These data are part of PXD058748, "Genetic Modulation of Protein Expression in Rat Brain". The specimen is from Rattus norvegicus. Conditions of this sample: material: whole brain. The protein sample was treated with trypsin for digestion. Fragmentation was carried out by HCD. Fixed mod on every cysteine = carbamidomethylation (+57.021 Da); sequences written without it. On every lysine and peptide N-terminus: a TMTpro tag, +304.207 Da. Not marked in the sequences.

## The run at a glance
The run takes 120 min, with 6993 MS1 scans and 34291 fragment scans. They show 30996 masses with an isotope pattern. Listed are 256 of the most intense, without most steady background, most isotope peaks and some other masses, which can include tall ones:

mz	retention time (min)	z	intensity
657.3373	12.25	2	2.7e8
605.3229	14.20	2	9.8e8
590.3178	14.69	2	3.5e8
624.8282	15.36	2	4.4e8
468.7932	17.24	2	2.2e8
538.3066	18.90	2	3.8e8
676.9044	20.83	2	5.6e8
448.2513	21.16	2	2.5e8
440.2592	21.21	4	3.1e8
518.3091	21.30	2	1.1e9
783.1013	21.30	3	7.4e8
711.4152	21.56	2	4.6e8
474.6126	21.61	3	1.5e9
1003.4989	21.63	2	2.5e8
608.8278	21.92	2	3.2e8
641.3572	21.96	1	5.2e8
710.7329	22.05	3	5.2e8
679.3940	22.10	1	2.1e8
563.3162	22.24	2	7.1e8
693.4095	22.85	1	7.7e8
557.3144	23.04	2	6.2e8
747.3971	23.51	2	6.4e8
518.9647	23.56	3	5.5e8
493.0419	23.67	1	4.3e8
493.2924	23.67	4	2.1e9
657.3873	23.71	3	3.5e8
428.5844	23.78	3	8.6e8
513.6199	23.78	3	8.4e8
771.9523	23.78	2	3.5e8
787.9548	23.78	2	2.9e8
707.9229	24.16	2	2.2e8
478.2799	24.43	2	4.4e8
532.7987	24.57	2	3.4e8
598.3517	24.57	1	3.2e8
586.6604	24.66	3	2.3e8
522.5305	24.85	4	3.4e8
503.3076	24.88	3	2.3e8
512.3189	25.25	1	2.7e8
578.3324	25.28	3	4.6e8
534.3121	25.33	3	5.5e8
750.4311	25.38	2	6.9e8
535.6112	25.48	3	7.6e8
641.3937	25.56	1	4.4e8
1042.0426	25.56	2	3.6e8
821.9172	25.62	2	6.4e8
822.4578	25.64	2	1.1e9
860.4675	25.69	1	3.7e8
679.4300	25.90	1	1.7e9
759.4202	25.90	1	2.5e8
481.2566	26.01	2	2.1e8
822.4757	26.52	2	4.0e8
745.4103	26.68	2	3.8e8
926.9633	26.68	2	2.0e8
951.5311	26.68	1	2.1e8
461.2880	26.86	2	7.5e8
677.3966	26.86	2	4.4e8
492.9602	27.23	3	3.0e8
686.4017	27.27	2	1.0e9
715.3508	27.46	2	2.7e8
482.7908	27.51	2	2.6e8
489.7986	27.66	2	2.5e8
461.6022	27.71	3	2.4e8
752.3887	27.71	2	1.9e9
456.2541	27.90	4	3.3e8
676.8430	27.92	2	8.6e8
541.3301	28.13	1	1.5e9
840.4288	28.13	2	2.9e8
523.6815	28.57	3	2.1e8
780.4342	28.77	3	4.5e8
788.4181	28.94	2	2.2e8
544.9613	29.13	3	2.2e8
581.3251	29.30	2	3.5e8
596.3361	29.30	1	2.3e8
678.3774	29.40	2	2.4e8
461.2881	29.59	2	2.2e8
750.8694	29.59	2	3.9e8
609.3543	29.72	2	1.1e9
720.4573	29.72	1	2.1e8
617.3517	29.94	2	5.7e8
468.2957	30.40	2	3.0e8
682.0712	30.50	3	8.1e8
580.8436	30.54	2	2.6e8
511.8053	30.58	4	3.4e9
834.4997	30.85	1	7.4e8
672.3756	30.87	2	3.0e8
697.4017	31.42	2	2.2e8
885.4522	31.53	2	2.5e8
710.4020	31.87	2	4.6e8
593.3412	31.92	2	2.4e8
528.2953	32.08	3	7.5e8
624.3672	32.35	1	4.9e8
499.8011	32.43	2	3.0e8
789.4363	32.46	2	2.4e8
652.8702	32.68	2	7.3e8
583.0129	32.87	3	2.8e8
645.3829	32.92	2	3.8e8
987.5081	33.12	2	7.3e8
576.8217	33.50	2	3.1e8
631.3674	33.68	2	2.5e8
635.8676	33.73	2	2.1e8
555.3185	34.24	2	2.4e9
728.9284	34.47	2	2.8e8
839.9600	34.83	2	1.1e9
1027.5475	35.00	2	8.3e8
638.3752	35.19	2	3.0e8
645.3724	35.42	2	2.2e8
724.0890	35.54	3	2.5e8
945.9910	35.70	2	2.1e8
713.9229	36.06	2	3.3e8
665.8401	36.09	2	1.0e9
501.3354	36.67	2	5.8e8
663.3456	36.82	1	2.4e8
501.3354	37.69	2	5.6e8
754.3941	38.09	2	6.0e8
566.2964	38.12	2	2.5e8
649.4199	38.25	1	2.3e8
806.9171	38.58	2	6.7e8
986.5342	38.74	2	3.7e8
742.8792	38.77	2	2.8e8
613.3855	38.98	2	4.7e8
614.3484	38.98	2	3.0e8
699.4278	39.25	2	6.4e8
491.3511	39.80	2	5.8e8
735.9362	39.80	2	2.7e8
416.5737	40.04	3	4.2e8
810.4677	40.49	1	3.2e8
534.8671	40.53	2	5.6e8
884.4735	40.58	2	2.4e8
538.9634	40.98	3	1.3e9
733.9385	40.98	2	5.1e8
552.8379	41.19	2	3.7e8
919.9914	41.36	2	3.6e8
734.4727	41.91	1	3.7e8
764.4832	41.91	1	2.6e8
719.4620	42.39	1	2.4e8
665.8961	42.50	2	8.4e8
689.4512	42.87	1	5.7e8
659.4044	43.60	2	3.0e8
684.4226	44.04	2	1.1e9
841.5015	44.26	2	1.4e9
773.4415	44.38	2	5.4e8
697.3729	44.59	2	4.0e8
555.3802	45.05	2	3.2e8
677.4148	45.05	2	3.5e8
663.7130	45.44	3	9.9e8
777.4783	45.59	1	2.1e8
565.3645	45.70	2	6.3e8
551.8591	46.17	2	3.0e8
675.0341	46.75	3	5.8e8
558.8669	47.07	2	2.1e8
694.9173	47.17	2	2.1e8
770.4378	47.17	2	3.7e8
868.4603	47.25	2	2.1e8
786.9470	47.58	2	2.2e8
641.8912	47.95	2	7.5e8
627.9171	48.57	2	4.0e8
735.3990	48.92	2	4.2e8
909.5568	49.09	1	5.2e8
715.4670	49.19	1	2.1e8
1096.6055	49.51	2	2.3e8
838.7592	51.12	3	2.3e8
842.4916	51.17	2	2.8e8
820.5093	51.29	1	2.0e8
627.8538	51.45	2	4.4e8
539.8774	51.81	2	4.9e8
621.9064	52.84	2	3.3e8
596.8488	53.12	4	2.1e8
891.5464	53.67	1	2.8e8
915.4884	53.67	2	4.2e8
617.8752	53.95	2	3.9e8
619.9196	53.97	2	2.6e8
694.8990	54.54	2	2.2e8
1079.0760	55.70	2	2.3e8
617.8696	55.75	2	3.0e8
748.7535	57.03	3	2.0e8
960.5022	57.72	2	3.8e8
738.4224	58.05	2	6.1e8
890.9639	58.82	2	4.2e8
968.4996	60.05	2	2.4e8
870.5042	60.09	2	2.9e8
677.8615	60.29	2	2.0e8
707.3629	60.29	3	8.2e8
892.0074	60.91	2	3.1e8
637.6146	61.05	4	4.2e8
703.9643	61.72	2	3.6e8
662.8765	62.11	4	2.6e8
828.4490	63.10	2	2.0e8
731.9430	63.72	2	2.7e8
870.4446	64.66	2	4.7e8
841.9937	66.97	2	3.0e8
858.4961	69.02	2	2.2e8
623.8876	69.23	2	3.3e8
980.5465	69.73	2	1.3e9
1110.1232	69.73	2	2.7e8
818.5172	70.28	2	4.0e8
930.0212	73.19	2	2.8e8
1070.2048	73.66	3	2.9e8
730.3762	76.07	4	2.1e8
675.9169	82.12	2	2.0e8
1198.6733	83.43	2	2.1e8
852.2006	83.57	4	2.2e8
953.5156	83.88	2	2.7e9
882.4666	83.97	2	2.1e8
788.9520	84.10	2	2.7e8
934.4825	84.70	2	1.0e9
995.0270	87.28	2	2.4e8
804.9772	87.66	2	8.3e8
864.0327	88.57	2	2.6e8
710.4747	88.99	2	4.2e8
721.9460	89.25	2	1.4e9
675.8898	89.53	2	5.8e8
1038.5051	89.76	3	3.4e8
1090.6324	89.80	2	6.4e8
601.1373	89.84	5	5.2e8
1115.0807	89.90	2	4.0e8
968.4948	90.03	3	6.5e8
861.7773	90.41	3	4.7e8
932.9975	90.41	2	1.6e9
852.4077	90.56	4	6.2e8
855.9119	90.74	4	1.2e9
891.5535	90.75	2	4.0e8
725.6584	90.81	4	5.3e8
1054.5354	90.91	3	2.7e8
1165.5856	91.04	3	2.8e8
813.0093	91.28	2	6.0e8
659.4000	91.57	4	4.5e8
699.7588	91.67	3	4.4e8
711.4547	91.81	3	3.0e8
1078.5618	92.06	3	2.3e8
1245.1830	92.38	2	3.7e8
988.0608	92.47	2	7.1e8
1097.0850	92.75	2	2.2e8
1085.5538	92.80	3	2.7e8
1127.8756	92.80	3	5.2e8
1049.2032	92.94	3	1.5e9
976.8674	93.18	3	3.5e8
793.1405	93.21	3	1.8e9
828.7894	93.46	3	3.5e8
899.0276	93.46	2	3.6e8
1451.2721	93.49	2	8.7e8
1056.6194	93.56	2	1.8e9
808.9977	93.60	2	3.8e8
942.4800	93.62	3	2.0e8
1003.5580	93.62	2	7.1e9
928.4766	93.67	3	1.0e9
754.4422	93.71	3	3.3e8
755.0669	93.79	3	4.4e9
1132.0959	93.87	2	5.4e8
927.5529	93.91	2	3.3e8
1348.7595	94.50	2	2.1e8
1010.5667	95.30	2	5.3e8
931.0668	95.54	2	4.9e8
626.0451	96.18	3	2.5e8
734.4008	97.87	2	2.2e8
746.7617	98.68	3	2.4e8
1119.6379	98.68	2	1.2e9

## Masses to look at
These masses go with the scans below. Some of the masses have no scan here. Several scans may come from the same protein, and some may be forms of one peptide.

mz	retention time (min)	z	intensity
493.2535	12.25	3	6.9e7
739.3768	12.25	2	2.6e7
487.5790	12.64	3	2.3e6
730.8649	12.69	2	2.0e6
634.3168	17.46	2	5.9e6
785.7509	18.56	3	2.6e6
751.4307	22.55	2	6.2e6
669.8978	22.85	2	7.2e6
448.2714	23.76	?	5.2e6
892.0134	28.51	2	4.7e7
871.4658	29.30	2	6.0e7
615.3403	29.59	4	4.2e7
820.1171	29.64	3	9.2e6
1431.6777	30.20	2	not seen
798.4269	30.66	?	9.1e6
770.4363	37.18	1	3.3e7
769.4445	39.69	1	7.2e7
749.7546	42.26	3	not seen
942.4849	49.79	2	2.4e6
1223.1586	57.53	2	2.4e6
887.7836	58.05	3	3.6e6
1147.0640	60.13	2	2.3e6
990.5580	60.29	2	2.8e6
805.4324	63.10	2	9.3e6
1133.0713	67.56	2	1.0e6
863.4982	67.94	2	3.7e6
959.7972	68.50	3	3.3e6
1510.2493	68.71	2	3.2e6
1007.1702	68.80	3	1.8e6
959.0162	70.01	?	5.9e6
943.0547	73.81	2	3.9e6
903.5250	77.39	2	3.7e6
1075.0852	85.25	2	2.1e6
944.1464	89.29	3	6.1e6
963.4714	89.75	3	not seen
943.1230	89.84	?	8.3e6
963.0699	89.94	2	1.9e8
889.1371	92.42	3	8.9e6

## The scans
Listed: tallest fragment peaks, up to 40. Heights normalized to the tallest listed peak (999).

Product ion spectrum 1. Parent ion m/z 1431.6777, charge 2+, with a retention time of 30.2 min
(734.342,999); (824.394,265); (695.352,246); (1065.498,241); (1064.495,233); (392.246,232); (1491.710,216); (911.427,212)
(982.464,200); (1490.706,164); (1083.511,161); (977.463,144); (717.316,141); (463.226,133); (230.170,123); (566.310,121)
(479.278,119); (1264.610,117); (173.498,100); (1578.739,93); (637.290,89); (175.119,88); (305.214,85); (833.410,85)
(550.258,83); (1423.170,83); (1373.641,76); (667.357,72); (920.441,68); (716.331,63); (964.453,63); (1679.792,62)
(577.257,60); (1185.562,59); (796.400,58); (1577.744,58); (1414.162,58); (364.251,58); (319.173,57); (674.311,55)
Matched peaks: y1 (175.12), y3 (319.17), y5 (463.23), y6 (550.26), y7 (637.29), y8 (734.34), y9 (833.41), y10 (920.44), y11 (977.46), y12 (1064.50), y14 (1264.61), y16 (1490.71), y17 (1577.74), b1 (392.25), b2 (479.28), b3 (566.31), b4 (695.35), b5 (824.39), b6 (911.43), b7 (982.46), b8 (1083.51), y8-18 (716.33), y8-17 (717.32), b7-18 (964.45), b8-18 (1065.50), a1 (364.25), a4 (667.36), a5 (796.40), precursor-17(2+) (1423.17), whole tag (305.21), y16+i (1491.71), y17+i (1578.74)
Match: SSSEESATTTSPESISGSVPSSGSSGR
Assignment confidence: near certain, 99%
Other possibilities: none in contention

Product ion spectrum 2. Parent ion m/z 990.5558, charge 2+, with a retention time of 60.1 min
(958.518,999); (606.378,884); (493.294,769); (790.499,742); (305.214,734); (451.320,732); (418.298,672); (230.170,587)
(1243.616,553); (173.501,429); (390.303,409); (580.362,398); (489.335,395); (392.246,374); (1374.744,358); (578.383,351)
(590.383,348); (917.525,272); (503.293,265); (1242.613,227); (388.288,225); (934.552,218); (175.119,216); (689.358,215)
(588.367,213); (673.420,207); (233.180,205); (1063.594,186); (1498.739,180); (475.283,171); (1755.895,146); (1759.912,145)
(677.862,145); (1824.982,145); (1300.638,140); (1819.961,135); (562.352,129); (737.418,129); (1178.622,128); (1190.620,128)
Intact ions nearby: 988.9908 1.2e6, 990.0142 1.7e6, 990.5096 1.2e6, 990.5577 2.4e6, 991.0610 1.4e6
Matched peaks: y1 (451.32), y2 (580.36), y4 (790.50), y6 (934.55), y7 (1063.59), y8 (1178.62), y10 (1374.74), b1 (392.25), b2 (493.29), b3 (606.38), b6 (917.53), b9 (1190.62), y2-18 (562.35), b2-18 (475.28), b3-18 (588.37), a3 (578.38), whole tag (305.21)
Match: STLPVDEGSPLEK
Assignment confidence: near certain, 99%
Other possibilities: none in contention

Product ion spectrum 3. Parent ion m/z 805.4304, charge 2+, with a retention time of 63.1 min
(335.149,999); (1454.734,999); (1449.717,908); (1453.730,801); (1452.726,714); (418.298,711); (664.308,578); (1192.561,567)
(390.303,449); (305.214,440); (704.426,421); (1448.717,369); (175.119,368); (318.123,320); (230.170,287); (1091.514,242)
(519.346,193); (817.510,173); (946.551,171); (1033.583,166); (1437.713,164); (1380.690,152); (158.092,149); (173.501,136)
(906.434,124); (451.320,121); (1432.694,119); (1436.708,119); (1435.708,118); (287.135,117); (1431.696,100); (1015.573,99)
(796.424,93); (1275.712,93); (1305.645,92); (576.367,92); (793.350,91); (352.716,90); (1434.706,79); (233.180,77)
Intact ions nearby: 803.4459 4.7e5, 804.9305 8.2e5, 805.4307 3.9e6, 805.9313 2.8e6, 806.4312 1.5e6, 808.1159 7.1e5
Matched peaks: y1 (175.12), y2 (335.15), y5 (664.31), y6 (793.35), y7 (906.43), y9 (1091.51), y10 (1192.56), b1 (418.30), b2 (519.35), b3 (576.37), b4 (704.43), b5 (817.51), b6 (946.55), b7 (1033.58), b9 (1275.71), y1-17 (158.09), y2-17 (318.12), b7-18 (1015.57), a1 (390.30), precursor-18(2+) (796.42), int(TGQ) (287.14), whole tag (305.21)
Match: ITGQLESLECR
Assignment confidence: near certain, 99%
Other possibilities: none in contention

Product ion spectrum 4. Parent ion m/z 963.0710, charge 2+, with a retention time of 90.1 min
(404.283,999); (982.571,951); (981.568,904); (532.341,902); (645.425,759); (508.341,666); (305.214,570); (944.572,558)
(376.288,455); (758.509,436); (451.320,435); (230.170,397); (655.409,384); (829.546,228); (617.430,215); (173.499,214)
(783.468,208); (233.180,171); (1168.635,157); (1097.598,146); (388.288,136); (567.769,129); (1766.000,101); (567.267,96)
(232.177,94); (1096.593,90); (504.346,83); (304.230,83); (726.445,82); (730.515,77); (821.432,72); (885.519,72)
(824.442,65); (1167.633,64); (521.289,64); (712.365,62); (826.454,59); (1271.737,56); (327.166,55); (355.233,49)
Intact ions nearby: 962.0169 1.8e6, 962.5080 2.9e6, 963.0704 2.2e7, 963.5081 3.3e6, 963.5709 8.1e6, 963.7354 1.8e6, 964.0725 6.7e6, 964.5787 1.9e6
Matched peaks: y1 (451.32), y2 (508.34), y3 (655.41), y4 (726.45), y5 (783.47), y7 (981.57), y8 (1096.59), y9 (1167.63), b1 (404.28), b2 (532.34), b3 (645.43), b4 (758.51), b5 (829.55), b6 (944.57), a1 (376.29), a2 (504.35), a3 (617.43), a4 (730.52), int(PTGA) (327.17), int(QLL) (355.23), whole tag (305.21), y7+i (982.57)
Match: VQLLADPTGAFGK
Assignment confidence: near certain, 99%
Other possibilities: none in contention

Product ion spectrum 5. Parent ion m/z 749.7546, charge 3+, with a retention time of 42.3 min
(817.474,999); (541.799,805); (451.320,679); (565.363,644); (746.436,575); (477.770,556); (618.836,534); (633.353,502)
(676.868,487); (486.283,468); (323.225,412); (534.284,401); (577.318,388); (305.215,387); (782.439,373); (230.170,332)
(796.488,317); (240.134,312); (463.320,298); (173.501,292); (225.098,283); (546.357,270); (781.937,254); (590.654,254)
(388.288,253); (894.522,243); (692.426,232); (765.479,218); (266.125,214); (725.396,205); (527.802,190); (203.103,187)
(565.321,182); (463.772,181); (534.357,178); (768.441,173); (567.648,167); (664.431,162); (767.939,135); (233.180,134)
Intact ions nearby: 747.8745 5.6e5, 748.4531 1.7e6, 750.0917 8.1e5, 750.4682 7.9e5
Matched peaks: y1 (451.32), y2 (565.36), y3 (664.43), y4 (765.48), y5 (894.52), b2 (534.28), b3 (633.35), b4 (746.44), b5 (817.47), b6(2+) (477.77), b7(2+) (541.80), b8(2+) (577.32), b9-18(2+) (618.84), int(HQ) (266.13), whole tag (305.22)
Match: NDVLAHQATVETVNK
Assignment confidence: near certain, 99%
Other possibilities: none in contention

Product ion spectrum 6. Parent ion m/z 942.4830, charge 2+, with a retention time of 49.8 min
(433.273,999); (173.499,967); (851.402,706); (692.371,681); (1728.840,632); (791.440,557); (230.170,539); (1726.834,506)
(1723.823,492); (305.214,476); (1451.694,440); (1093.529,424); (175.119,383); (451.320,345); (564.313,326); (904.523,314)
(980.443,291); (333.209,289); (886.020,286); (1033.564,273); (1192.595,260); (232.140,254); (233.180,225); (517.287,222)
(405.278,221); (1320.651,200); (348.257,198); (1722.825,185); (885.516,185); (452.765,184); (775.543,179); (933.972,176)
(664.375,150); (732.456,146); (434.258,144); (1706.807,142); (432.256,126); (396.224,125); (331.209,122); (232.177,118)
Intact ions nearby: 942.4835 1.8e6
Matched peaks: y1 (175.12), y2 (232.14), y3 (331.21), y4 (432.26), y8 (851.40), y9 (980.44), y10 (1093.53), y11 (1192.60), y12 (1320.65), y13 (1451.69), b1 (433.27), b2 (564.31), b3 (692.37), b4 (791.44), b5 (904.52), b6 (1033.56), a1 (405.28), a3 (664.38), precursor-17(2+) (933.97), whole tag (305.21)
Match: QMQVLESCTATVGR
Assignment confidence: near certain, 99%
Other possibilities: none in contention

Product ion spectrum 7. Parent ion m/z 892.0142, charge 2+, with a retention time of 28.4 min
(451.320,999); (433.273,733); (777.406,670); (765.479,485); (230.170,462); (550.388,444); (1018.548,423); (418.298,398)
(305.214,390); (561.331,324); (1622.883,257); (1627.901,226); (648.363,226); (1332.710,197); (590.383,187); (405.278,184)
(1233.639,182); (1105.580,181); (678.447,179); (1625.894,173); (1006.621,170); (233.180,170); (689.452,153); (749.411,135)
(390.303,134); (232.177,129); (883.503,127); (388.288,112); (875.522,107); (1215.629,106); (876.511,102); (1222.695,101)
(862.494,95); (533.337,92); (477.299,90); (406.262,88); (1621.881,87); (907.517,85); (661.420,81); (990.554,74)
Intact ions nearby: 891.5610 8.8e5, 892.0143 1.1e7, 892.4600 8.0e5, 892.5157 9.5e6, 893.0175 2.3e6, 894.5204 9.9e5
Matched peaks: y1 (451.32), y2 (550.39), y3 (678.45), y4 (765.48), y6 (1006.62), y8 (1222.70), b1 (433.27), b2 (561.33), b3 (648.36), b4 (777.41), b6 (1018.55), b7 (1105.58), b8 (1233.64), b9 (1332.71), y3-17 (661.42), y5-18 (875.52), y5-17 (876.51), b8-18 (1215.63), a1 (405.28), a2 (533.34), a4 (749.41), a6 (990.55), precursor-17(2+) (883.50), whole tag (305.21)
Match: QQSELQSQVK
Assignment confidence: near certain, 99%
Other possibilities: none in contention

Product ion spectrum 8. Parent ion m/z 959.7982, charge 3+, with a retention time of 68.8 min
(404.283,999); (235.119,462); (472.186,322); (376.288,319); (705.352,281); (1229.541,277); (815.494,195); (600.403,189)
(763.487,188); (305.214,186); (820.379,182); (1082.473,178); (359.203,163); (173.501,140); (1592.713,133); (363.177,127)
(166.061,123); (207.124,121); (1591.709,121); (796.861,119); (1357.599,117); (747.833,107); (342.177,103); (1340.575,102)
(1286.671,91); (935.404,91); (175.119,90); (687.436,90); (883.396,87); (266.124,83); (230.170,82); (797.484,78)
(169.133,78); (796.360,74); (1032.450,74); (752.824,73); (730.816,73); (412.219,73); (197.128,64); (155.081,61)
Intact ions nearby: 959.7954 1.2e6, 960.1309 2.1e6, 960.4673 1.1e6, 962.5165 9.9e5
Matched peaks: y1 (175.12), y3 (359.20), y7 (705.35), y8 (820.38), y9 (935.40), y10 (1082.47), y11 (1229.54), y12 (1357.60), y13(2+) (747.83), y14 (1591.71), y14(2+) (796.36), b1 (404.28), b3 (600.40), b4 (687.44), b5 (815.49), b10 (1286.67), y3-17 (342.18), y12-17 (1340.58), b5-18 (797.48), a1 (376.29), int(PG) (155.08), int(PV-28) (169.13), int(PV) (197.13), int(PH-28) (207.12), int(PH) (235.12), int(HQ) (266.12), int(PHQ) (363.18), int(PVSQ) (412.22), int(PGMAD) (472.19), whole tag (305.21), y14(2+)+i (796.86), y14+i (1592.71)
Match: VPVSQPGMADPHQFFDDTSSAPSR
Assignment confidence: near certain, 99%
Other possibilities: none in contention

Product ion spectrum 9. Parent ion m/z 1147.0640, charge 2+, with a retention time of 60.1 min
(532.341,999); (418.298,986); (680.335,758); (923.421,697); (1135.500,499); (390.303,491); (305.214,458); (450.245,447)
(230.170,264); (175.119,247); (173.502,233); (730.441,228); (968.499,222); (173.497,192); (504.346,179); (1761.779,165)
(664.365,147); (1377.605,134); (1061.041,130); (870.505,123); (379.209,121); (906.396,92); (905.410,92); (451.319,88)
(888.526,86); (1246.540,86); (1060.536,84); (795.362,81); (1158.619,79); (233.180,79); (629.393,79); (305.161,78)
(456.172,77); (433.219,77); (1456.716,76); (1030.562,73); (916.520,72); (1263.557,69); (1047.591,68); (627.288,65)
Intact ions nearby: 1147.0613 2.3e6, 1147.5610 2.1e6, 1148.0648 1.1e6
Matched peaks: y1 (175.12), y3 (379.21), y4 (450.25), y6 (680.34), y7 (795.36), y8 (923.42), y10 (1135.50), y11 (1263.56), y12 (1377.61), y15 (1761.78), b1 (418.30), b2 (532.34), b3 (629.39), b4 (730.44), b5 (916.52), b6 (1030.56), b7 (1158.62), y2-17 (305.16), y4-17 (433.22), y8-18 (905.41), y8-17 (906.40), y11-17 (1246.54), a1 (390.30), a2 (504.35), a5 (888.53), int(PDQD) (456.17), int(PTWNQ) (627.29), whole tag (305.21)
Match: LNPTWNQPDQDTEAGFR
Assignment confidence: near certain, 99%
Other possibilities: none in contention

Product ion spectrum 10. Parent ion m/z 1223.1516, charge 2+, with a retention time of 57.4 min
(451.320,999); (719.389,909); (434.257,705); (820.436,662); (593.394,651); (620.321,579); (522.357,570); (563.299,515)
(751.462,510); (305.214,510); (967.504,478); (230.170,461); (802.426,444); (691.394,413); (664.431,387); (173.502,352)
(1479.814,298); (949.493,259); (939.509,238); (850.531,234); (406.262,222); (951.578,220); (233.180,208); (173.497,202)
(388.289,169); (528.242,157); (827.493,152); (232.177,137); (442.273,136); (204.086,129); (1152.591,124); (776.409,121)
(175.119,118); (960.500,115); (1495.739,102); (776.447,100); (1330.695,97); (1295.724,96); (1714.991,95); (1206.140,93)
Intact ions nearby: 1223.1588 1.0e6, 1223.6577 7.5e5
Matched peaks: y1 (451.32), y2 (522.36), y3 (593.39), y4 (664.43), y5 (751.46), y6 (850.53), y7 (951.58), b1 (434.26), b2 (563.30), b3 (620.32), b4 (719.39), b5 (820.44), b6 (967.50), b5-18 (802.43), b6-18 (949.49), a1 (406.26), a4 (691.39), a6 (939.51), int(PSAGSQ) (528.24), whole tag (305.21)
Match: EEGVTFPSAGSQTVSAAAK
Assignment confidence: very likely, 90%
Other possibilities: none in contention

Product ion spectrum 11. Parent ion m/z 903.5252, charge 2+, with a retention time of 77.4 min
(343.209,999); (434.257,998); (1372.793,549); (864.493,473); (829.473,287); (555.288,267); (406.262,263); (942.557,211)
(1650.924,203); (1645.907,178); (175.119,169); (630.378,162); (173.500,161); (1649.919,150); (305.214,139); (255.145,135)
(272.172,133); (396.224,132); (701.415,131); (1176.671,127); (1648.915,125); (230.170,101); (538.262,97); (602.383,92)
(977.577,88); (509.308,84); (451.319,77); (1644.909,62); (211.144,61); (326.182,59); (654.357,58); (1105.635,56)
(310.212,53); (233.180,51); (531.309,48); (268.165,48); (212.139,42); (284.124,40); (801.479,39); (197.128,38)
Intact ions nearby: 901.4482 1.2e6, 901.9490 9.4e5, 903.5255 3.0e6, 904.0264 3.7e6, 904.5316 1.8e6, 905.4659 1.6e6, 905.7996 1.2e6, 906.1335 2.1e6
Matched peaks: y1 (175.12), y2 (272.17), y3 (343.21), y5 (555.29), y6 (654.36), y8 (864.49), y9 (977.58), y10 (1105.64), y11 (1176.67), y13 (1372.79), b1 (434.26), b2 (531.31), b3 (630.38), b4 (701.42), b5 (829.47), b6 (942.56), y2-17 (255.15), y3-17 (326.18), y5-17 (538.26), a1 (406.26), a3 (602.38), a5 (801.48), int(PV) (197.13), int(IP) (211.14), int(PVA) (268.17), int(PDA) (284.12), int(PLV) (310.21), int(PVAQ) (396.22), int(PVAQI) (509.31), whole tag (305.21)
Match: EPVAQIPLVPDAPR
Assignment confidence: near certain, 99%
Other possibilities: none in contention

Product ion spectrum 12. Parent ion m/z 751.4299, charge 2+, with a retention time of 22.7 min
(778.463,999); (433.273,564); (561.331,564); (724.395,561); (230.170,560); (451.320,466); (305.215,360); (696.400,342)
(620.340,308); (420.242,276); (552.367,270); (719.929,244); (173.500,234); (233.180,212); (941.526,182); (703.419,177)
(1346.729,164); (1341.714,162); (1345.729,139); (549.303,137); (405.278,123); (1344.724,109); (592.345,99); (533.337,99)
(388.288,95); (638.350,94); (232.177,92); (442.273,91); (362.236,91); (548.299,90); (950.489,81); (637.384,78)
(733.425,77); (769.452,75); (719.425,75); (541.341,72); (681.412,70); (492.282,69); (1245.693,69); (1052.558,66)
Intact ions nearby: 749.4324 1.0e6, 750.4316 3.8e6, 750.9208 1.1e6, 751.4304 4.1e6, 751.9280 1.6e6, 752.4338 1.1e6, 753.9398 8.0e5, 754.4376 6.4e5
Matched peaks: y1 (451.32), y2 (552.37), y3 (681.41), y4 (778.46), y5 (941.53), b1 (433.27), b2 (561.33), b3 (724.40), b5 (950.49), y6-17 (1052.56), a1 (405.28), a2 (533.34), a3 (696.40), whole tag (305.22)
Match: QQYPETK
Assignment confidence: near certain, 99%
Other possibilities: none in contention

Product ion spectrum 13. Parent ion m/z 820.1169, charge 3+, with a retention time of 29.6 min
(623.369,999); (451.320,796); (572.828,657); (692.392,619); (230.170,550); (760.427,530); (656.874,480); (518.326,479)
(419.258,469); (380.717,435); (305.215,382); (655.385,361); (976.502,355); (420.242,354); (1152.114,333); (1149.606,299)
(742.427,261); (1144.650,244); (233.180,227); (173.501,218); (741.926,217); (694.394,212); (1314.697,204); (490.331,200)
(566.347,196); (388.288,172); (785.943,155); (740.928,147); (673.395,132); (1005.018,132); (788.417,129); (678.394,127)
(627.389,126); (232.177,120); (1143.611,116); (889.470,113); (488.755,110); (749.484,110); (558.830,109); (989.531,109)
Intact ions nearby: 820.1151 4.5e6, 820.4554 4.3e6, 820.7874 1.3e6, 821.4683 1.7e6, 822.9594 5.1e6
Matched peaks: y1 (451.32), y2 (566.35), y3 (623.37), y4 (760.43), y4(2+) (380.72), y5 (889.47), y6 (976.50), y6(2+) (488.76), y10 (1314.70), b1 (420.24), b4 (1144.65), b4(2+) (572.83), b6(2+) (656.87), b7(2+) (692.39), b8(2+) (741.93), whole tag (305.22), b8(2+)+i (742.43)
Match: DKYEPAAVSEHGDK
Assignment confidence: near certain, 99%
Other possibilities: none in contention

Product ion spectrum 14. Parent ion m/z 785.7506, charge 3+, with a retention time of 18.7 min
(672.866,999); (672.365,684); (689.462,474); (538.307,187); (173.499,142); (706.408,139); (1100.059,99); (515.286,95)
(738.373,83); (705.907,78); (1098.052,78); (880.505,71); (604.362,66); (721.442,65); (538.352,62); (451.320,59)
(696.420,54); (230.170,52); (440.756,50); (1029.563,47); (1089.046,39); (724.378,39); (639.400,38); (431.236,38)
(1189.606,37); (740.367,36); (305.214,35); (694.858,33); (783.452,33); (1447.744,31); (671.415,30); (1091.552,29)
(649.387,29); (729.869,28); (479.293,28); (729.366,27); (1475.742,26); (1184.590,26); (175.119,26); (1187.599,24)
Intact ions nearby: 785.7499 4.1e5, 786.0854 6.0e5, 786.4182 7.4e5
Matched peaks: y1 (451.32), y2 (538.35), y3 (639.40), y4 (696.42), y5 (783.45), y6 (880.51), y6(2+) (440.76), b6 (1029.56), b6(2+) (515.29), b11(2+) (694.86), b12 (1475.74), b12(2+) (738.37), b3-17 (671.42), b12-18(2+) (729.37), a12 (1447.74), whole tag (305.21), b12-18(2+)+i (729.87)
Match: VQRPEDASGGSSPSGTSK
Assignment confidence: very likely, 90%
Other possibilities: none in contention

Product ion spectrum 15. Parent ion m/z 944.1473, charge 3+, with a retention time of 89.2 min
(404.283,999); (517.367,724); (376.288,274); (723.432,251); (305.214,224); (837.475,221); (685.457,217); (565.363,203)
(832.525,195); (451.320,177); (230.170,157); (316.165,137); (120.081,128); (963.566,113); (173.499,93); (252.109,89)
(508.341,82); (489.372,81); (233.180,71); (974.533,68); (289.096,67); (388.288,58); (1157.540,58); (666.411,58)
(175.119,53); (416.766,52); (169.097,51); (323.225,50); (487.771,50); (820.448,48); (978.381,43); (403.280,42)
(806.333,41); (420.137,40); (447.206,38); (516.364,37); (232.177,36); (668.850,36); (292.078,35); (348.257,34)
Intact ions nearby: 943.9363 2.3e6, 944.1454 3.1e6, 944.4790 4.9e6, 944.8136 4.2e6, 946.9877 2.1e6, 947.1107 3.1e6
Matched peaks: y1 (451.32), y2 (508.34), y3 (565.36), y4 (666.41), y5 (723.43), y6 (837.48), y7 (974.53), y7(2+) (487.77), y10(2+) (668.85), y19(2+) (1157.54), b1 (404.28), b2 (517.37), b4 (685.46), b5 (832.53), b6 (963.57), y6-17 (820.45), a1 (376.29), a2 (489.37), int(PA) (169.10), int(NH) (252.11), int(CQ) (289.10), int(MC) (292.08), int(PAF) (316.17), int(MCQ) (420.14), int(PAFM) (447.21), imm(F) (120.08), whole tag (305.21)
Match: VIPAFMCQAGDFTNHNGTGGK
Assignment confidence: near certain, 99%
Other possibilities: none in contention

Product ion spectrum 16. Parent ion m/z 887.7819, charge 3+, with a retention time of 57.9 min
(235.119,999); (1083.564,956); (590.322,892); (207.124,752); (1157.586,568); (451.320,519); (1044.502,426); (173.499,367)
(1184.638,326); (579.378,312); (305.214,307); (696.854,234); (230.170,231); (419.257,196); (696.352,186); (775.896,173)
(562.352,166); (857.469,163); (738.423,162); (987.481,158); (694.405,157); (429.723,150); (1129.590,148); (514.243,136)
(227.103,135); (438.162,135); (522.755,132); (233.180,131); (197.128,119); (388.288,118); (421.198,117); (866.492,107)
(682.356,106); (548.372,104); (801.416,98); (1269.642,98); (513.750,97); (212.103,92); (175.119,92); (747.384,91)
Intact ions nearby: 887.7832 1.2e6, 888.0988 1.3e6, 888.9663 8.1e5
Matched peaks: y1 (451.32), y2 (579.38), y3 (694.41), y4 (857.47), y6 (1083.56), y7 (1269.64), b1 (419.26), b3 (590.32), b5 (801.42), b7 (987.48), b8 (1044.50), b9 (1157.59), b11(2+) (696.35), y2-17 (562.35), a9 (1129.59), int(PH-28) (207.12), int(NP) (212.10), int(PE) (227.10), int(PH) (235.12), int(PHW) (421.20), whole tag (305.21), b11(2+)+i (696.85)
Match: NGNPNGEGLPHWPEYDQK at M+1
Assignment confidence: very likely, 90%
Other possibilities: none in contention

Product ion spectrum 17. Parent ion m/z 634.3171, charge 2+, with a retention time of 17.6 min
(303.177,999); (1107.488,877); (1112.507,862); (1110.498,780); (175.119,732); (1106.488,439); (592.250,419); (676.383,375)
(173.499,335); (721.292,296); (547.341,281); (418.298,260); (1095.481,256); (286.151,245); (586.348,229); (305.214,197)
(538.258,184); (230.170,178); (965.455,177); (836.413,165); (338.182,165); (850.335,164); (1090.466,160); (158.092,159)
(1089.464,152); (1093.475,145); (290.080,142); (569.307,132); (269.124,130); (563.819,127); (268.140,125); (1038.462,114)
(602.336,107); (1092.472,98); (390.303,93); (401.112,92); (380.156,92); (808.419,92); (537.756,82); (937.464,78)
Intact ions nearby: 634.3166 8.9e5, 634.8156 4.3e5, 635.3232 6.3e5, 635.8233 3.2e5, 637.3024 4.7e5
Matched peaks: y1 (175.12), y2 (303.18), y4 (592.25), y5 (721.29), y6 (850.34), b1 (418.30), b2 (547.34), b3 (676.38), b4 (836.41), b5 (965.46), y1-17 (158.09), y2-17 (286.15), a1 (390.30), a4 (808.42), a5 (937.46), int(EC) (290.08), whole tag (305.21)
Match: LEECEQR
Assignment confidence: near certain, 99%
Other possibilities: none in contention

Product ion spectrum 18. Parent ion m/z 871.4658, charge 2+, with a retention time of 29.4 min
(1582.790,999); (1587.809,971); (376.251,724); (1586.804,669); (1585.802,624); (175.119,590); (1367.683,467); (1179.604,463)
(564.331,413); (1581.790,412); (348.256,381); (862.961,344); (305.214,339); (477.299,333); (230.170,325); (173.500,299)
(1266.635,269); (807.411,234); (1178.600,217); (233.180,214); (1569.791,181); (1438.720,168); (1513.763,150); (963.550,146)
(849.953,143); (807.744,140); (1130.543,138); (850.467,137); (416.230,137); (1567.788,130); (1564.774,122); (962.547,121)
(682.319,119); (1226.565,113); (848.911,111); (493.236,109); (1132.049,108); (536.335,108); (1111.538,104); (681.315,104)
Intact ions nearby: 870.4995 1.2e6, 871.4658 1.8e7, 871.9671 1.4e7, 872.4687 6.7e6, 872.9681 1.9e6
Matched peaks: y1 (175.12), y5 (493.24), y7 (681.32), y12 (1178.60), b1 (376.25), b2 (477.30), b3 (564.33), b7 (962.55), a1 (348.26), a3 (536.34), whole tag (305.21), b7+i (963.55)
Match: ATSPSTLVSTGSSSR
Assignment confidence: near certain, 99%
Other possibilities: none in contention

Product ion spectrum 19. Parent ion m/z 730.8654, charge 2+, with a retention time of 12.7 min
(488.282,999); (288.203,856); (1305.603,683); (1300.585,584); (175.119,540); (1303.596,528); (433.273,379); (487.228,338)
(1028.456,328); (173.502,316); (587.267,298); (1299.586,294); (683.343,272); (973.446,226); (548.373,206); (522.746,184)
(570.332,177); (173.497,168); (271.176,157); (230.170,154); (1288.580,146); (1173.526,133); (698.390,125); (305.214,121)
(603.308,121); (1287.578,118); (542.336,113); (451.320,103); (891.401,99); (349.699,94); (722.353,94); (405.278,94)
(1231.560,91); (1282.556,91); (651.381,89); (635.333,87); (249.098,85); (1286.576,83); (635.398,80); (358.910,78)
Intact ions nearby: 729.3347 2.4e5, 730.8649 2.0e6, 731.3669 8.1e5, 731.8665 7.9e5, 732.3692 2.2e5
Matched peaks: y1 (175.12), y2 (288.20), y4 (488.28), y5 (603.31), y7 (891.40), y8 (1028.46), b1 (433.27), b2 (570.33), b3 (698.39), b5 (973.45), b5(2+) (487.23), b6(2+) (522.75), b7 (1173.53), b7(2+) (587.27), y2-17 (271.18), a1 (405.28), a2 (542.34), precursor-17(2+) (722.35), whole tag (305.21)
Match: QHQCDAELR
Assignment confidence: near certain, 99%
Other possibilities: none in contention

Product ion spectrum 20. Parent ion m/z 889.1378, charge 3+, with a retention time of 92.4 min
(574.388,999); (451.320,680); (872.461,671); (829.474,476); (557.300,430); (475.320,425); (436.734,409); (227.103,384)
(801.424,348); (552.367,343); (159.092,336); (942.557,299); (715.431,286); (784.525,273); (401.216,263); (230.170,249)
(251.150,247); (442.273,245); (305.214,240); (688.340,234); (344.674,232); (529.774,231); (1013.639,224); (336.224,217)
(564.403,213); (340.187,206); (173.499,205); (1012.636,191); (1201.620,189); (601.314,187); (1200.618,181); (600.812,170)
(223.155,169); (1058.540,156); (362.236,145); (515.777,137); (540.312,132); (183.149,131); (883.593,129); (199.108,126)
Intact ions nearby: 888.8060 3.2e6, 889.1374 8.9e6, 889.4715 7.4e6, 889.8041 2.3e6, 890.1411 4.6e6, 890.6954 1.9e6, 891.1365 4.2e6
Matched peaks: y1 (451.32), y2 (552.37), y3 (715.43), y4 (829.47), y5 (942.56), y6(2+) (540.31), b1 (442.27), b2 (557.30), b3 (688.34), b3(2+) (344.67), b4 (801.42), b4(2+) (401.22), b5 (872.46), b5(2+) (436.73), b6 (1058.54), b6(2+) (529.77), int(LH-28) (223.16), int(LH) (251.15), imm(W) (159.09), whole tag (305.21)
Match: HDMLAWVNDSLHLNYTK
Assignment confidence: near certain, 99%
Other possibilities: none in contention

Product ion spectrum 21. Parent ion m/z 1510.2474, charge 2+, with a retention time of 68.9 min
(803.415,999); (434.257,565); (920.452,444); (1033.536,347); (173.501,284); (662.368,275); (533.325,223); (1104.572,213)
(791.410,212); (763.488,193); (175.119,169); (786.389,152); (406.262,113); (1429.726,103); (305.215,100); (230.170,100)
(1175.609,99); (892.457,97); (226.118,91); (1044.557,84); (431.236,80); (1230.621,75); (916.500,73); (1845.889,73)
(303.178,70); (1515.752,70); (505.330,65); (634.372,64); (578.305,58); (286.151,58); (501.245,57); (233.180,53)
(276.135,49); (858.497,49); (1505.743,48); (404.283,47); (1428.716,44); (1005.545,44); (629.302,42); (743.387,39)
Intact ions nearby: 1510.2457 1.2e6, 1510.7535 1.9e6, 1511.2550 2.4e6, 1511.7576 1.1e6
Matched peaks: y1 (175.12), y2 (303.18), y3 (431.24), y4 (578.31), y6 (803.42), y7 (916.50), y8 (1044.56), y10 (1230.62), y12 (1428.72), y13 (1515.75), b1 (434.26), b2 (533.33), b3 (662.37), b4 (791.41), b5 (920.45), b6 (1033.54), b7 (1104.57), b8 (1175.61), y2-17 (286.15), y6-17 (786.39), a1 (406.26), a2 (505.33), a3 (634.37), a5 (892.46), a6 (1005.55), int(PQ) (226.12), int(QF) (276.14), int(PQFQ) (501.25), int(PQFQQ) (629.30), whole tag (305.22)
Match: EVEEELAASGGQSPTGEQIPQFQQR
Assignment confidence: near certain, 99%
Other possibilities: none in contention

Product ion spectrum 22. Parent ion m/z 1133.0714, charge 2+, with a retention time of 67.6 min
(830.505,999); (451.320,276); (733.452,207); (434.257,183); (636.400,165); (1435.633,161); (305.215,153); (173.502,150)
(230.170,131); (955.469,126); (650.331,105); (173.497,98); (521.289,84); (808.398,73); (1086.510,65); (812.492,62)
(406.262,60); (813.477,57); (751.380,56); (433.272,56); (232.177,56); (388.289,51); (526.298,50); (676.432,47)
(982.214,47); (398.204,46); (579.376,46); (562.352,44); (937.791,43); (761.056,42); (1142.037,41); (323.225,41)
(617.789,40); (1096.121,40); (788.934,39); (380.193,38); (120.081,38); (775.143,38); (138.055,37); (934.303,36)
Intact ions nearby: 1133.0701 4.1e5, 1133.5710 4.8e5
Matched peaks: y1 (451.32), y2 (579.38), y3 (636.40), y4 (733.45), y5 (830.51), b1 (434.26), b2 (521.29), b3 (650.33), b4 (751.38), b5 (808.40), b6 (955.47), b7 (1086.51), b10 (1435.63), y2-17 (562.35), y5-17 (813.48), a1 (406.26), int(PPGQ) (380.19), imm(F) (120.08), whole tag (305.22)
Match: ESETGFMFSDPPGQK
Assignment confidence: near certain, 99%
Other possibilities: none in contention

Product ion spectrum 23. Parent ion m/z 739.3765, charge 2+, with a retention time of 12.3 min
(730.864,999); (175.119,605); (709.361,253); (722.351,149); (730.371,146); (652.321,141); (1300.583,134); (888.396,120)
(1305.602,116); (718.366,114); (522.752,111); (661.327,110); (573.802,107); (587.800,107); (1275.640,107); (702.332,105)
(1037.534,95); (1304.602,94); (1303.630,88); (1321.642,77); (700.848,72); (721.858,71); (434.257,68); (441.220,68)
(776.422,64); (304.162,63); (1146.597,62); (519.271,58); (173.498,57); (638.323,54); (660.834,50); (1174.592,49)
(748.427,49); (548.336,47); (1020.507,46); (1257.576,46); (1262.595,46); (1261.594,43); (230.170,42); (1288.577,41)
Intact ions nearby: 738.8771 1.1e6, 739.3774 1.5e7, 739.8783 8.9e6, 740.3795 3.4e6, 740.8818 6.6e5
Matched peaks: y1 (175.12), y2 (304.16), y3 (441.22), y5 (702.33), y7 (888.40), y8(2+) (522.75), b1 (434.26), b4 (776.42), b6 (1037.53), b6(2+) (519.27), b7 (1174.59), b7(2+) (587.80), b8 (1303.63), b8(2+) (652.32), b6-17 (1020.51), a4 (748.43), a7 (1146.60), a8 (1275.64), precursor-18(2+) (730.37), precursor-17(2+) (730.86)
Match: ERGEFNHER
Assignment confidence: near certain, 99%
Other possibilities: none in contention

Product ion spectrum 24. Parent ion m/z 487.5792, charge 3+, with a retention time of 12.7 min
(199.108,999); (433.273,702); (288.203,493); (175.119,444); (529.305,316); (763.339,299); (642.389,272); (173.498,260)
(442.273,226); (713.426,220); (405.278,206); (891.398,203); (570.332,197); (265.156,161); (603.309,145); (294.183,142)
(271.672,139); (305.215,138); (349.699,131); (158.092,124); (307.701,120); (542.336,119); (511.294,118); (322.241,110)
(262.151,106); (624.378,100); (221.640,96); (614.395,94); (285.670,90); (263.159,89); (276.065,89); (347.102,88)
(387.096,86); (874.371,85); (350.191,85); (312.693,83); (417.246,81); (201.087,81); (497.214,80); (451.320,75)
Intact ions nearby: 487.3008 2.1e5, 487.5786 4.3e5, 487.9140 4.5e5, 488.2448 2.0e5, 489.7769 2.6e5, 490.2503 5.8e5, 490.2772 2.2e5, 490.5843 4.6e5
Same neutral mass as scan 19, in a different charge state and at about the same time. The peaks in common include that scan's b1, b2, y1, y2, y5 and y7.
Matched peaks: y1 (175.12), y2 (288.20), y3 (417.25), y5 (603.31), y6 (763.34), y7 (891.40), b1 (433.27), b2 (570.33), b2(2+) (285.67), b3(2+) (349.70), y1-17 (158.09), y7-17 (874.37), a1 (405.28), a2 (542.34), int(AE) (201.09), int(CD) (276.07), int(CDA) (347.10), whole tag (305.22)
Match: QHQCDAELR
Assignment confidence: near certain, 99%
Other possibilities: none in contention

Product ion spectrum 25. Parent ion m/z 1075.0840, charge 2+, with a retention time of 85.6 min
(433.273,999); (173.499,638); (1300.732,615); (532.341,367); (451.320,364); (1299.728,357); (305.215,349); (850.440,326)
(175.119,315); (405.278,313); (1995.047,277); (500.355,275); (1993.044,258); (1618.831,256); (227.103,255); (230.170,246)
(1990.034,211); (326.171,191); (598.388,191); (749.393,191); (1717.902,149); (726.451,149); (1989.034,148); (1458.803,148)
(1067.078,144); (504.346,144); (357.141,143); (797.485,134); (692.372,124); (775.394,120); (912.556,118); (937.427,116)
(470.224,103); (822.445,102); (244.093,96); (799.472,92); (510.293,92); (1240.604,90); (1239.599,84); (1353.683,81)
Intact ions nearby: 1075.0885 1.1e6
Matched peaks: y1 (175.12), y4 (500.36), y6 (726.45), y7 (797.49), y11 (1299.73), b1 (433.27), b2 (532.34), b3 (692.37), b4 (749.39), b5 (850.44), b8 (1239.60), a1 (405.28), a2 (504.35), a5 (822.45), int(PE) (227.10), int(PEV) (326.17), whole tag (305.22), b8+i (1240.60)
Match: QVCGTPEYIAPEVILR
Assignment confidence: near certain, 99%
Other possibilities: none in contention

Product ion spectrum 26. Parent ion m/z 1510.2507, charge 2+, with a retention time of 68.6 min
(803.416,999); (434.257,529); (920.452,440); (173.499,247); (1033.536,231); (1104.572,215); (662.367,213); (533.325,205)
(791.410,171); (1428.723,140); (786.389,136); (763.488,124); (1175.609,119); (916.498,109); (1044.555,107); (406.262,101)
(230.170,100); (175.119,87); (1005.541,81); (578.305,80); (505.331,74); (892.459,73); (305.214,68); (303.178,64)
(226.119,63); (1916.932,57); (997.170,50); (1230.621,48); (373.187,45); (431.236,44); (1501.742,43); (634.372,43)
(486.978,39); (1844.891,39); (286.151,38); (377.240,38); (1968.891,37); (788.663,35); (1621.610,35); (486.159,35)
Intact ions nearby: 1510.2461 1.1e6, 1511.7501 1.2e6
The same precursor as scan 21 and at about the same time. Shared peaks include that scan's y2, y3, y4, y6, y7, y8, y10 and y12.
Matched peaks: y1 (175.12), y2 (303.18), y3 (431.24), y4 (578.31), y6 (803.42), y7 (916.50), y8 (1044.56), y10 (1230.62), y12 (1428.72), y17 (1844.89), b1 (434.26), b2 (533.33), b3 (662.37), b4 (791.41), b5 (920.45), b6 (1033.54), b7 (1104.57), b8 (1175.61), y2-17 (286.15), y6-17 (786.39), a1 (406.26), a2 (505.33), a3 (634.37), a5 (892.46), a6 (1005.54), precursor-17(2+) (1501.74), int(PQ) (226.12), int(PQF) (373.19), whole tag (305.21)
Match: EVEEELAASGGQSPTGEQIPQFQQR
Assignment confidence: near certain, 99%
Other possibilities: none in contention

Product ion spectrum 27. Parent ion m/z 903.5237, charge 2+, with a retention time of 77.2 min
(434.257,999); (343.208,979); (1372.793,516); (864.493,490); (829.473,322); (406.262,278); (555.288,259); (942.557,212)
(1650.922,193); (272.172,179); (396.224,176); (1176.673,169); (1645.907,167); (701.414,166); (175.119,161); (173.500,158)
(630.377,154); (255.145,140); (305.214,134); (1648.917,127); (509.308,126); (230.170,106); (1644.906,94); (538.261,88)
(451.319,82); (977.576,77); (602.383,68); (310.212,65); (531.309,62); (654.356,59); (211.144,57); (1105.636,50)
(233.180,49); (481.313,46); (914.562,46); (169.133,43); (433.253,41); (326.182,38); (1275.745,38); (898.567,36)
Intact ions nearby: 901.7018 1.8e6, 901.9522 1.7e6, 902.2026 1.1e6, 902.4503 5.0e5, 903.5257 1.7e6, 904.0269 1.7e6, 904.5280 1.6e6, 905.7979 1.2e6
Same precursor as scan 11 and at about the same time. Recurring here: scan 11's y3, y5, y6, y8, y9, y10, y11 and y13.
Matched peaks: y1 (175.12), y2 (272.17), y3 (343.21), y5 (555.29), y6 (654.36), y8 (864.49), y9 (977.58), y10 (1105.64), y11 (1176.67), y12 (1275.75), y13 (1372.79), b1 (434.26), b2 (531.31), b3 (630.38), b4 (701.41), b5 (829.47), b6 (942.56), y2-17 (255.15), y3-17 (326.18), y5-17 (538.26), a1 (406.26), a3 (602.38), a6 (914.56), int(IP) (211.14), int(PLV) (310.21), int(PVAQ) (396.22), int(PVAQI) (509.31), whole tag (305.21)
Match: EPVAQIPLVPDAPR
Assignment confidence: near certain, 99%
Other possibilities: none in contention

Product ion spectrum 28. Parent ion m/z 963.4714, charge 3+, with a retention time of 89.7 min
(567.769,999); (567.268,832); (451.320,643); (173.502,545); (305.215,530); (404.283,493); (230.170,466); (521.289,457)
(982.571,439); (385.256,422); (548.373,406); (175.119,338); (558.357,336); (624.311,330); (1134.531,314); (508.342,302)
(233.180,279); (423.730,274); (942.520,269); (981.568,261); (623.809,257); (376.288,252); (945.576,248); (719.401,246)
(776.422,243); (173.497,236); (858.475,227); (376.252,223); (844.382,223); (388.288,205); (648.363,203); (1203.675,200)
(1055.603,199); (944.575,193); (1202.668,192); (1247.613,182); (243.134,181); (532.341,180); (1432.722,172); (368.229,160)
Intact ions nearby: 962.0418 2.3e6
Matched peaks: y1 (175.12), y3 (385.26), y8 (942.52), y9 (1055.60), y10 (1202.67), y12 (1432.72), b1 (376.25), b4 (648.36), b5 (719.40), b6 (776.42), y3-17 (368.23), whole tag (305.22), y10+i (1203.68)
Match: ANGTAGPTEDHTDDFLGCLNIPIR
Assignment confidence: very likely, 90%
Other possibilities: none in contention

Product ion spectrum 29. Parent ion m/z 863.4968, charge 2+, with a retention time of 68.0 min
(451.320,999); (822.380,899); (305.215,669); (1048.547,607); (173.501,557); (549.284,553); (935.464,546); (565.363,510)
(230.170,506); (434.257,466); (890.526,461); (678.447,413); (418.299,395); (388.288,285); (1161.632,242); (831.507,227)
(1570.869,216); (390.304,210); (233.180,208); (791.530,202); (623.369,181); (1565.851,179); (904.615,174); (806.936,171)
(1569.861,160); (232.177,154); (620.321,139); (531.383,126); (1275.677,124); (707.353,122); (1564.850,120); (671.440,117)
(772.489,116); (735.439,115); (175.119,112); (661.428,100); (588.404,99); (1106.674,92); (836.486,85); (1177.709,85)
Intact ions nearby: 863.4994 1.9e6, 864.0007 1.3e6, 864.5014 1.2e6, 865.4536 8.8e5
Matched peaks: y1 (451.32), y2 (565.36), y3 (678.45), y4 (791.53), y5 (904.62), y7 (1106.67), y8 (1177.71), b1 (434.26), b2 (549.28), b3 (620.32), b4 (707.35), b5 (822.38), b6 (935.46), b7 (1048.55), b8 (1161.63), b9 (1275.68), whole tag (305.22)
Match: EDASDLLLNK
Assignment confidence: near certain, 99%
Other possibilities: none in contention

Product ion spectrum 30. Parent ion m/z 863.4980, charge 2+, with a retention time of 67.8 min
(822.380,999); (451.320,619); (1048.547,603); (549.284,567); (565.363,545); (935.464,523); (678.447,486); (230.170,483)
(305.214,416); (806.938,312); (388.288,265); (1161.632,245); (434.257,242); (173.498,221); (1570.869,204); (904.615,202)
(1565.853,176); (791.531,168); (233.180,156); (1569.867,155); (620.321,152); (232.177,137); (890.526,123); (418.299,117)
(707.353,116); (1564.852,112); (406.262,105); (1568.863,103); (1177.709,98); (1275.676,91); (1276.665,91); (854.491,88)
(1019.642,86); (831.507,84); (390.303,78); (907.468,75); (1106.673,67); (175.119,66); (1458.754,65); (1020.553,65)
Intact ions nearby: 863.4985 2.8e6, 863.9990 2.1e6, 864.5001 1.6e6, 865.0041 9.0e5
The same precursor as scan 29 and at about the same time. Shared peaks include scan 29's b9, y1, y2, y3, y4, y5, y7 and y8.
Matched peaks: y1 (451.32), y2 (565.36), y3 (678.45), y4 (791.53), y5 (904.62), y6 (1019.64), y7 (1106.67), y8 (1177.71), b1 (434.26), b2 (549.28), b3 (620.32), b4 (707.35), b5 (822.38), b6 (935.46), b7 (1048.55), b8 (1161.63), b9 (1275.68), a1 (406.26), a6 (907.47), a7 (1020.55), precursor-18(2+) (854.49), whole tag (305.21)
Match: EDASDLLLNK
Assignment confidence: near certain, 99%
Other possibilities: none in contention

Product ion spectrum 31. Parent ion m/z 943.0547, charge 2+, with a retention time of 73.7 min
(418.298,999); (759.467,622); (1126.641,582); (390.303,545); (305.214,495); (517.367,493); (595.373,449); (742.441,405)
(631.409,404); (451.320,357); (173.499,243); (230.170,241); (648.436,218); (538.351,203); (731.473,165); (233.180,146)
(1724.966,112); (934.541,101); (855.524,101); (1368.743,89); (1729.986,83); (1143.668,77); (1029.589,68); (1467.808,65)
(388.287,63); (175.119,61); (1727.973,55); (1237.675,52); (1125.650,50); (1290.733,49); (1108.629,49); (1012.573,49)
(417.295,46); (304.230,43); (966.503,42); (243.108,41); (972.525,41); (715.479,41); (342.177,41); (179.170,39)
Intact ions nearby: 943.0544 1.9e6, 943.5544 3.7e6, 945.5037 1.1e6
Matched peaks: y1 (451.32), y2 (538.35), y3 (595.37), y4 (742.44), y5 (855.52), y7 (1029.59), y8 (1126.64), y10 (1368.74), y11 (1467.81), b1 (418.30), b2 (517.37), b3 (631.41), b4 (759.47), b8 (1143.67), b9 (1290.73), y8-18 (1108.63), y9-17 (1237.68), b7-18 (1012.57), b8-18 (1125.65), a1 (390.30), a4 (731.47), precursor-17(2+) (934.54), int(NQ) (243.11), int(VNQ) (342.18), whole tag (305.21)
Match: IVNQPSSLFGSK
Assignment confidence: near certain, 99%
Other possibilities: none in contention

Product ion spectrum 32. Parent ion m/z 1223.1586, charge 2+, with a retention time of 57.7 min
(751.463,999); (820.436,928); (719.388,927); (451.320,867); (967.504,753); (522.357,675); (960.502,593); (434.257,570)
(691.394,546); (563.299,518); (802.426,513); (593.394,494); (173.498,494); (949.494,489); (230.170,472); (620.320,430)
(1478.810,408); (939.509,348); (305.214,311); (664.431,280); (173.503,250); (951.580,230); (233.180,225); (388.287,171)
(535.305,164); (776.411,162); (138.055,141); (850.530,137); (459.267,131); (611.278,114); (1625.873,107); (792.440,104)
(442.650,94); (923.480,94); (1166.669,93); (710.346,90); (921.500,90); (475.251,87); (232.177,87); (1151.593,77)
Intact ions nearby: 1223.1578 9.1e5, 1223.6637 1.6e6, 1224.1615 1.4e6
Same precursor as scan 10 and at about the same time. Recurring here: scan 10's b6, y1, y2, y3, y4, y5, y6 and y7.
Matched peaks: y1 (451.32), y2 (522.36), y3 (593.39), y4 (664.43), y5 (751.46), y6 (850.53), y7 (951.58), y9 (1166.67), y13 (1478.81), y14 (1625.87), b1 (434.26), b2 (563.30), b3 (620.32), b4 (719.39), b5 (820.44), b6 (967.50), b8 (1151.59), b5-18 (802.43), b6-18 (949.49), a2 (535.31), a4 (691.39), a5 (792.44), a6 (939.51), whole tag (305.21)
Match: EEGVTFPSAGSQTVSAAAK
Assignment confidence: near certain, 99%
Other possibilities: none in contention

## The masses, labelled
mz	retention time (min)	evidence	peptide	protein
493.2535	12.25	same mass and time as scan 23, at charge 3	ERGEFNHER	Atp1b1
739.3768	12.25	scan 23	ERGEFNHER	Atp1b1
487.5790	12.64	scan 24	QHQCDAELR	Cacna1b
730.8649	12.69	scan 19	QHQCDAELR	Cacna1b
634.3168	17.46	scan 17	LEECEQR	Macf1
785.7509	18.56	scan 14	VQRPEDASGGSSPSGTSK	Evl
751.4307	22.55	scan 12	QQYPETK	Stam2
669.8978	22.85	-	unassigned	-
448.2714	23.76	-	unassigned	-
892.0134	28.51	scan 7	QQSELQSQVK	Nebl
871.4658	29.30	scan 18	ATSPSTLVSTGSSSR	Map4
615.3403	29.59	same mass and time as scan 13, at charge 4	DKYEPAAVSEHGDK	Atp1a1
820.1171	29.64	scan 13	DKYEPAAVSEHGDK	Atp1a1
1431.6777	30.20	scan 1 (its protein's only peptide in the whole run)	SSSEESATTTSPESISGSVPSSGSSGR	Rad23a (rests on one peptide)
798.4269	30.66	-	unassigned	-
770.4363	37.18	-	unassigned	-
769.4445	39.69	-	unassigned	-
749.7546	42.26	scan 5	NDVLAHQATVETVNK	Macf1
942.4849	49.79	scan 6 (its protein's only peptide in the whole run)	QMQVLESCTATVGR	Mrpl2 (rests on one peptide)
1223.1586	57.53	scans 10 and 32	EEGVTFPSAGSQTVSAAAK	Stam2
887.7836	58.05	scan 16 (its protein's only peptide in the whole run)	NGNPNGEGLPHWPEYDQK at M+1	Carboxylesterase type B domain-containing protein (A0ABK0L1Y3) (rests on one peptide)
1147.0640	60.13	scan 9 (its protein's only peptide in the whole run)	LNPTWNQPDQDTEAGFR	Myg1 (rests on one peptide)
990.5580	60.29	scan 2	STLPVDEGSPLEK	Map4
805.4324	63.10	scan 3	ITGQLESLECR	Macf1
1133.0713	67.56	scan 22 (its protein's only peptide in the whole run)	ESETGFMFSDPPGQK	Slitrk4 (rests on one peptide)
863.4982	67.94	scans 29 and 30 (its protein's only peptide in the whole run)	EDASDLLLNK	Myo1e (rests on one peptide)
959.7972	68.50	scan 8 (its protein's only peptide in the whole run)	VPVSQPGMADPHQFFDDTSSAPSR	Yif1b (rests on one peptide)
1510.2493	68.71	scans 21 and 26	EVEEELAASGGQSPTGEQIPQFQQR	Macf1
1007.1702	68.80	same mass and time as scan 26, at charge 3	EVEEELAASGGQSPTGEQIPQFQQR	Macf1
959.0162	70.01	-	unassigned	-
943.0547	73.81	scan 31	IVNQPSSLFGSK	Huwe1
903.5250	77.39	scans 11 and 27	EPVAQIPLVPDAPR	Mast1
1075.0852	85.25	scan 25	QVCGTPEYIAPEVILR	Mast1
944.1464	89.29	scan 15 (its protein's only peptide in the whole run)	VIPAFMCQAGDFTNHNGTGGK	Ppif (rests on one peptide)
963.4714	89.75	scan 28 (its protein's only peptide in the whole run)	ANGTAGPTEDHTDDFLGCLNIPIR	Baiap3 (rests on one peptide)
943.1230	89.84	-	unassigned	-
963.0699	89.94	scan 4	VQLLADPTGAFGK	Prdx5
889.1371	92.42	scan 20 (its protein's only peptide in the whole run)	HDMLAWVNDSLHLNYTK	Mapre3 (rests on one peptide)

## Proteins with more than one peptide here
- Scans 2 and 18: 2 peptides of Microtubule-associated protein 4 (Map4, Q5M7W5). These scans cover residues 610-622 and 784-798 of its 1057 residues.
- Scans 3, 5, 17, 21 and 26: 4 peptides of Microtubule-actin cross-linking factor 1 (Macf1, D3ZHV2). These scans cover residues 1060-1066, 3356-3366, 3622-3646 and 4313-4327 of its 5430 residues.
- Scans 10, 12 and 32: 2 peptides of Signal transducing adapter molecule 2 (Stam2, Q5XHY7). These scans cover residues 138-156 and 183-189 of its 523 residues.
- Scans 11, 25 and 27: 2 peptides of Microtubule-associated serine/threonine-protein kinase 1 (Mast1, Q810W7). These scans cover residues 548-563 and 1463-1476 of its 1570 residues.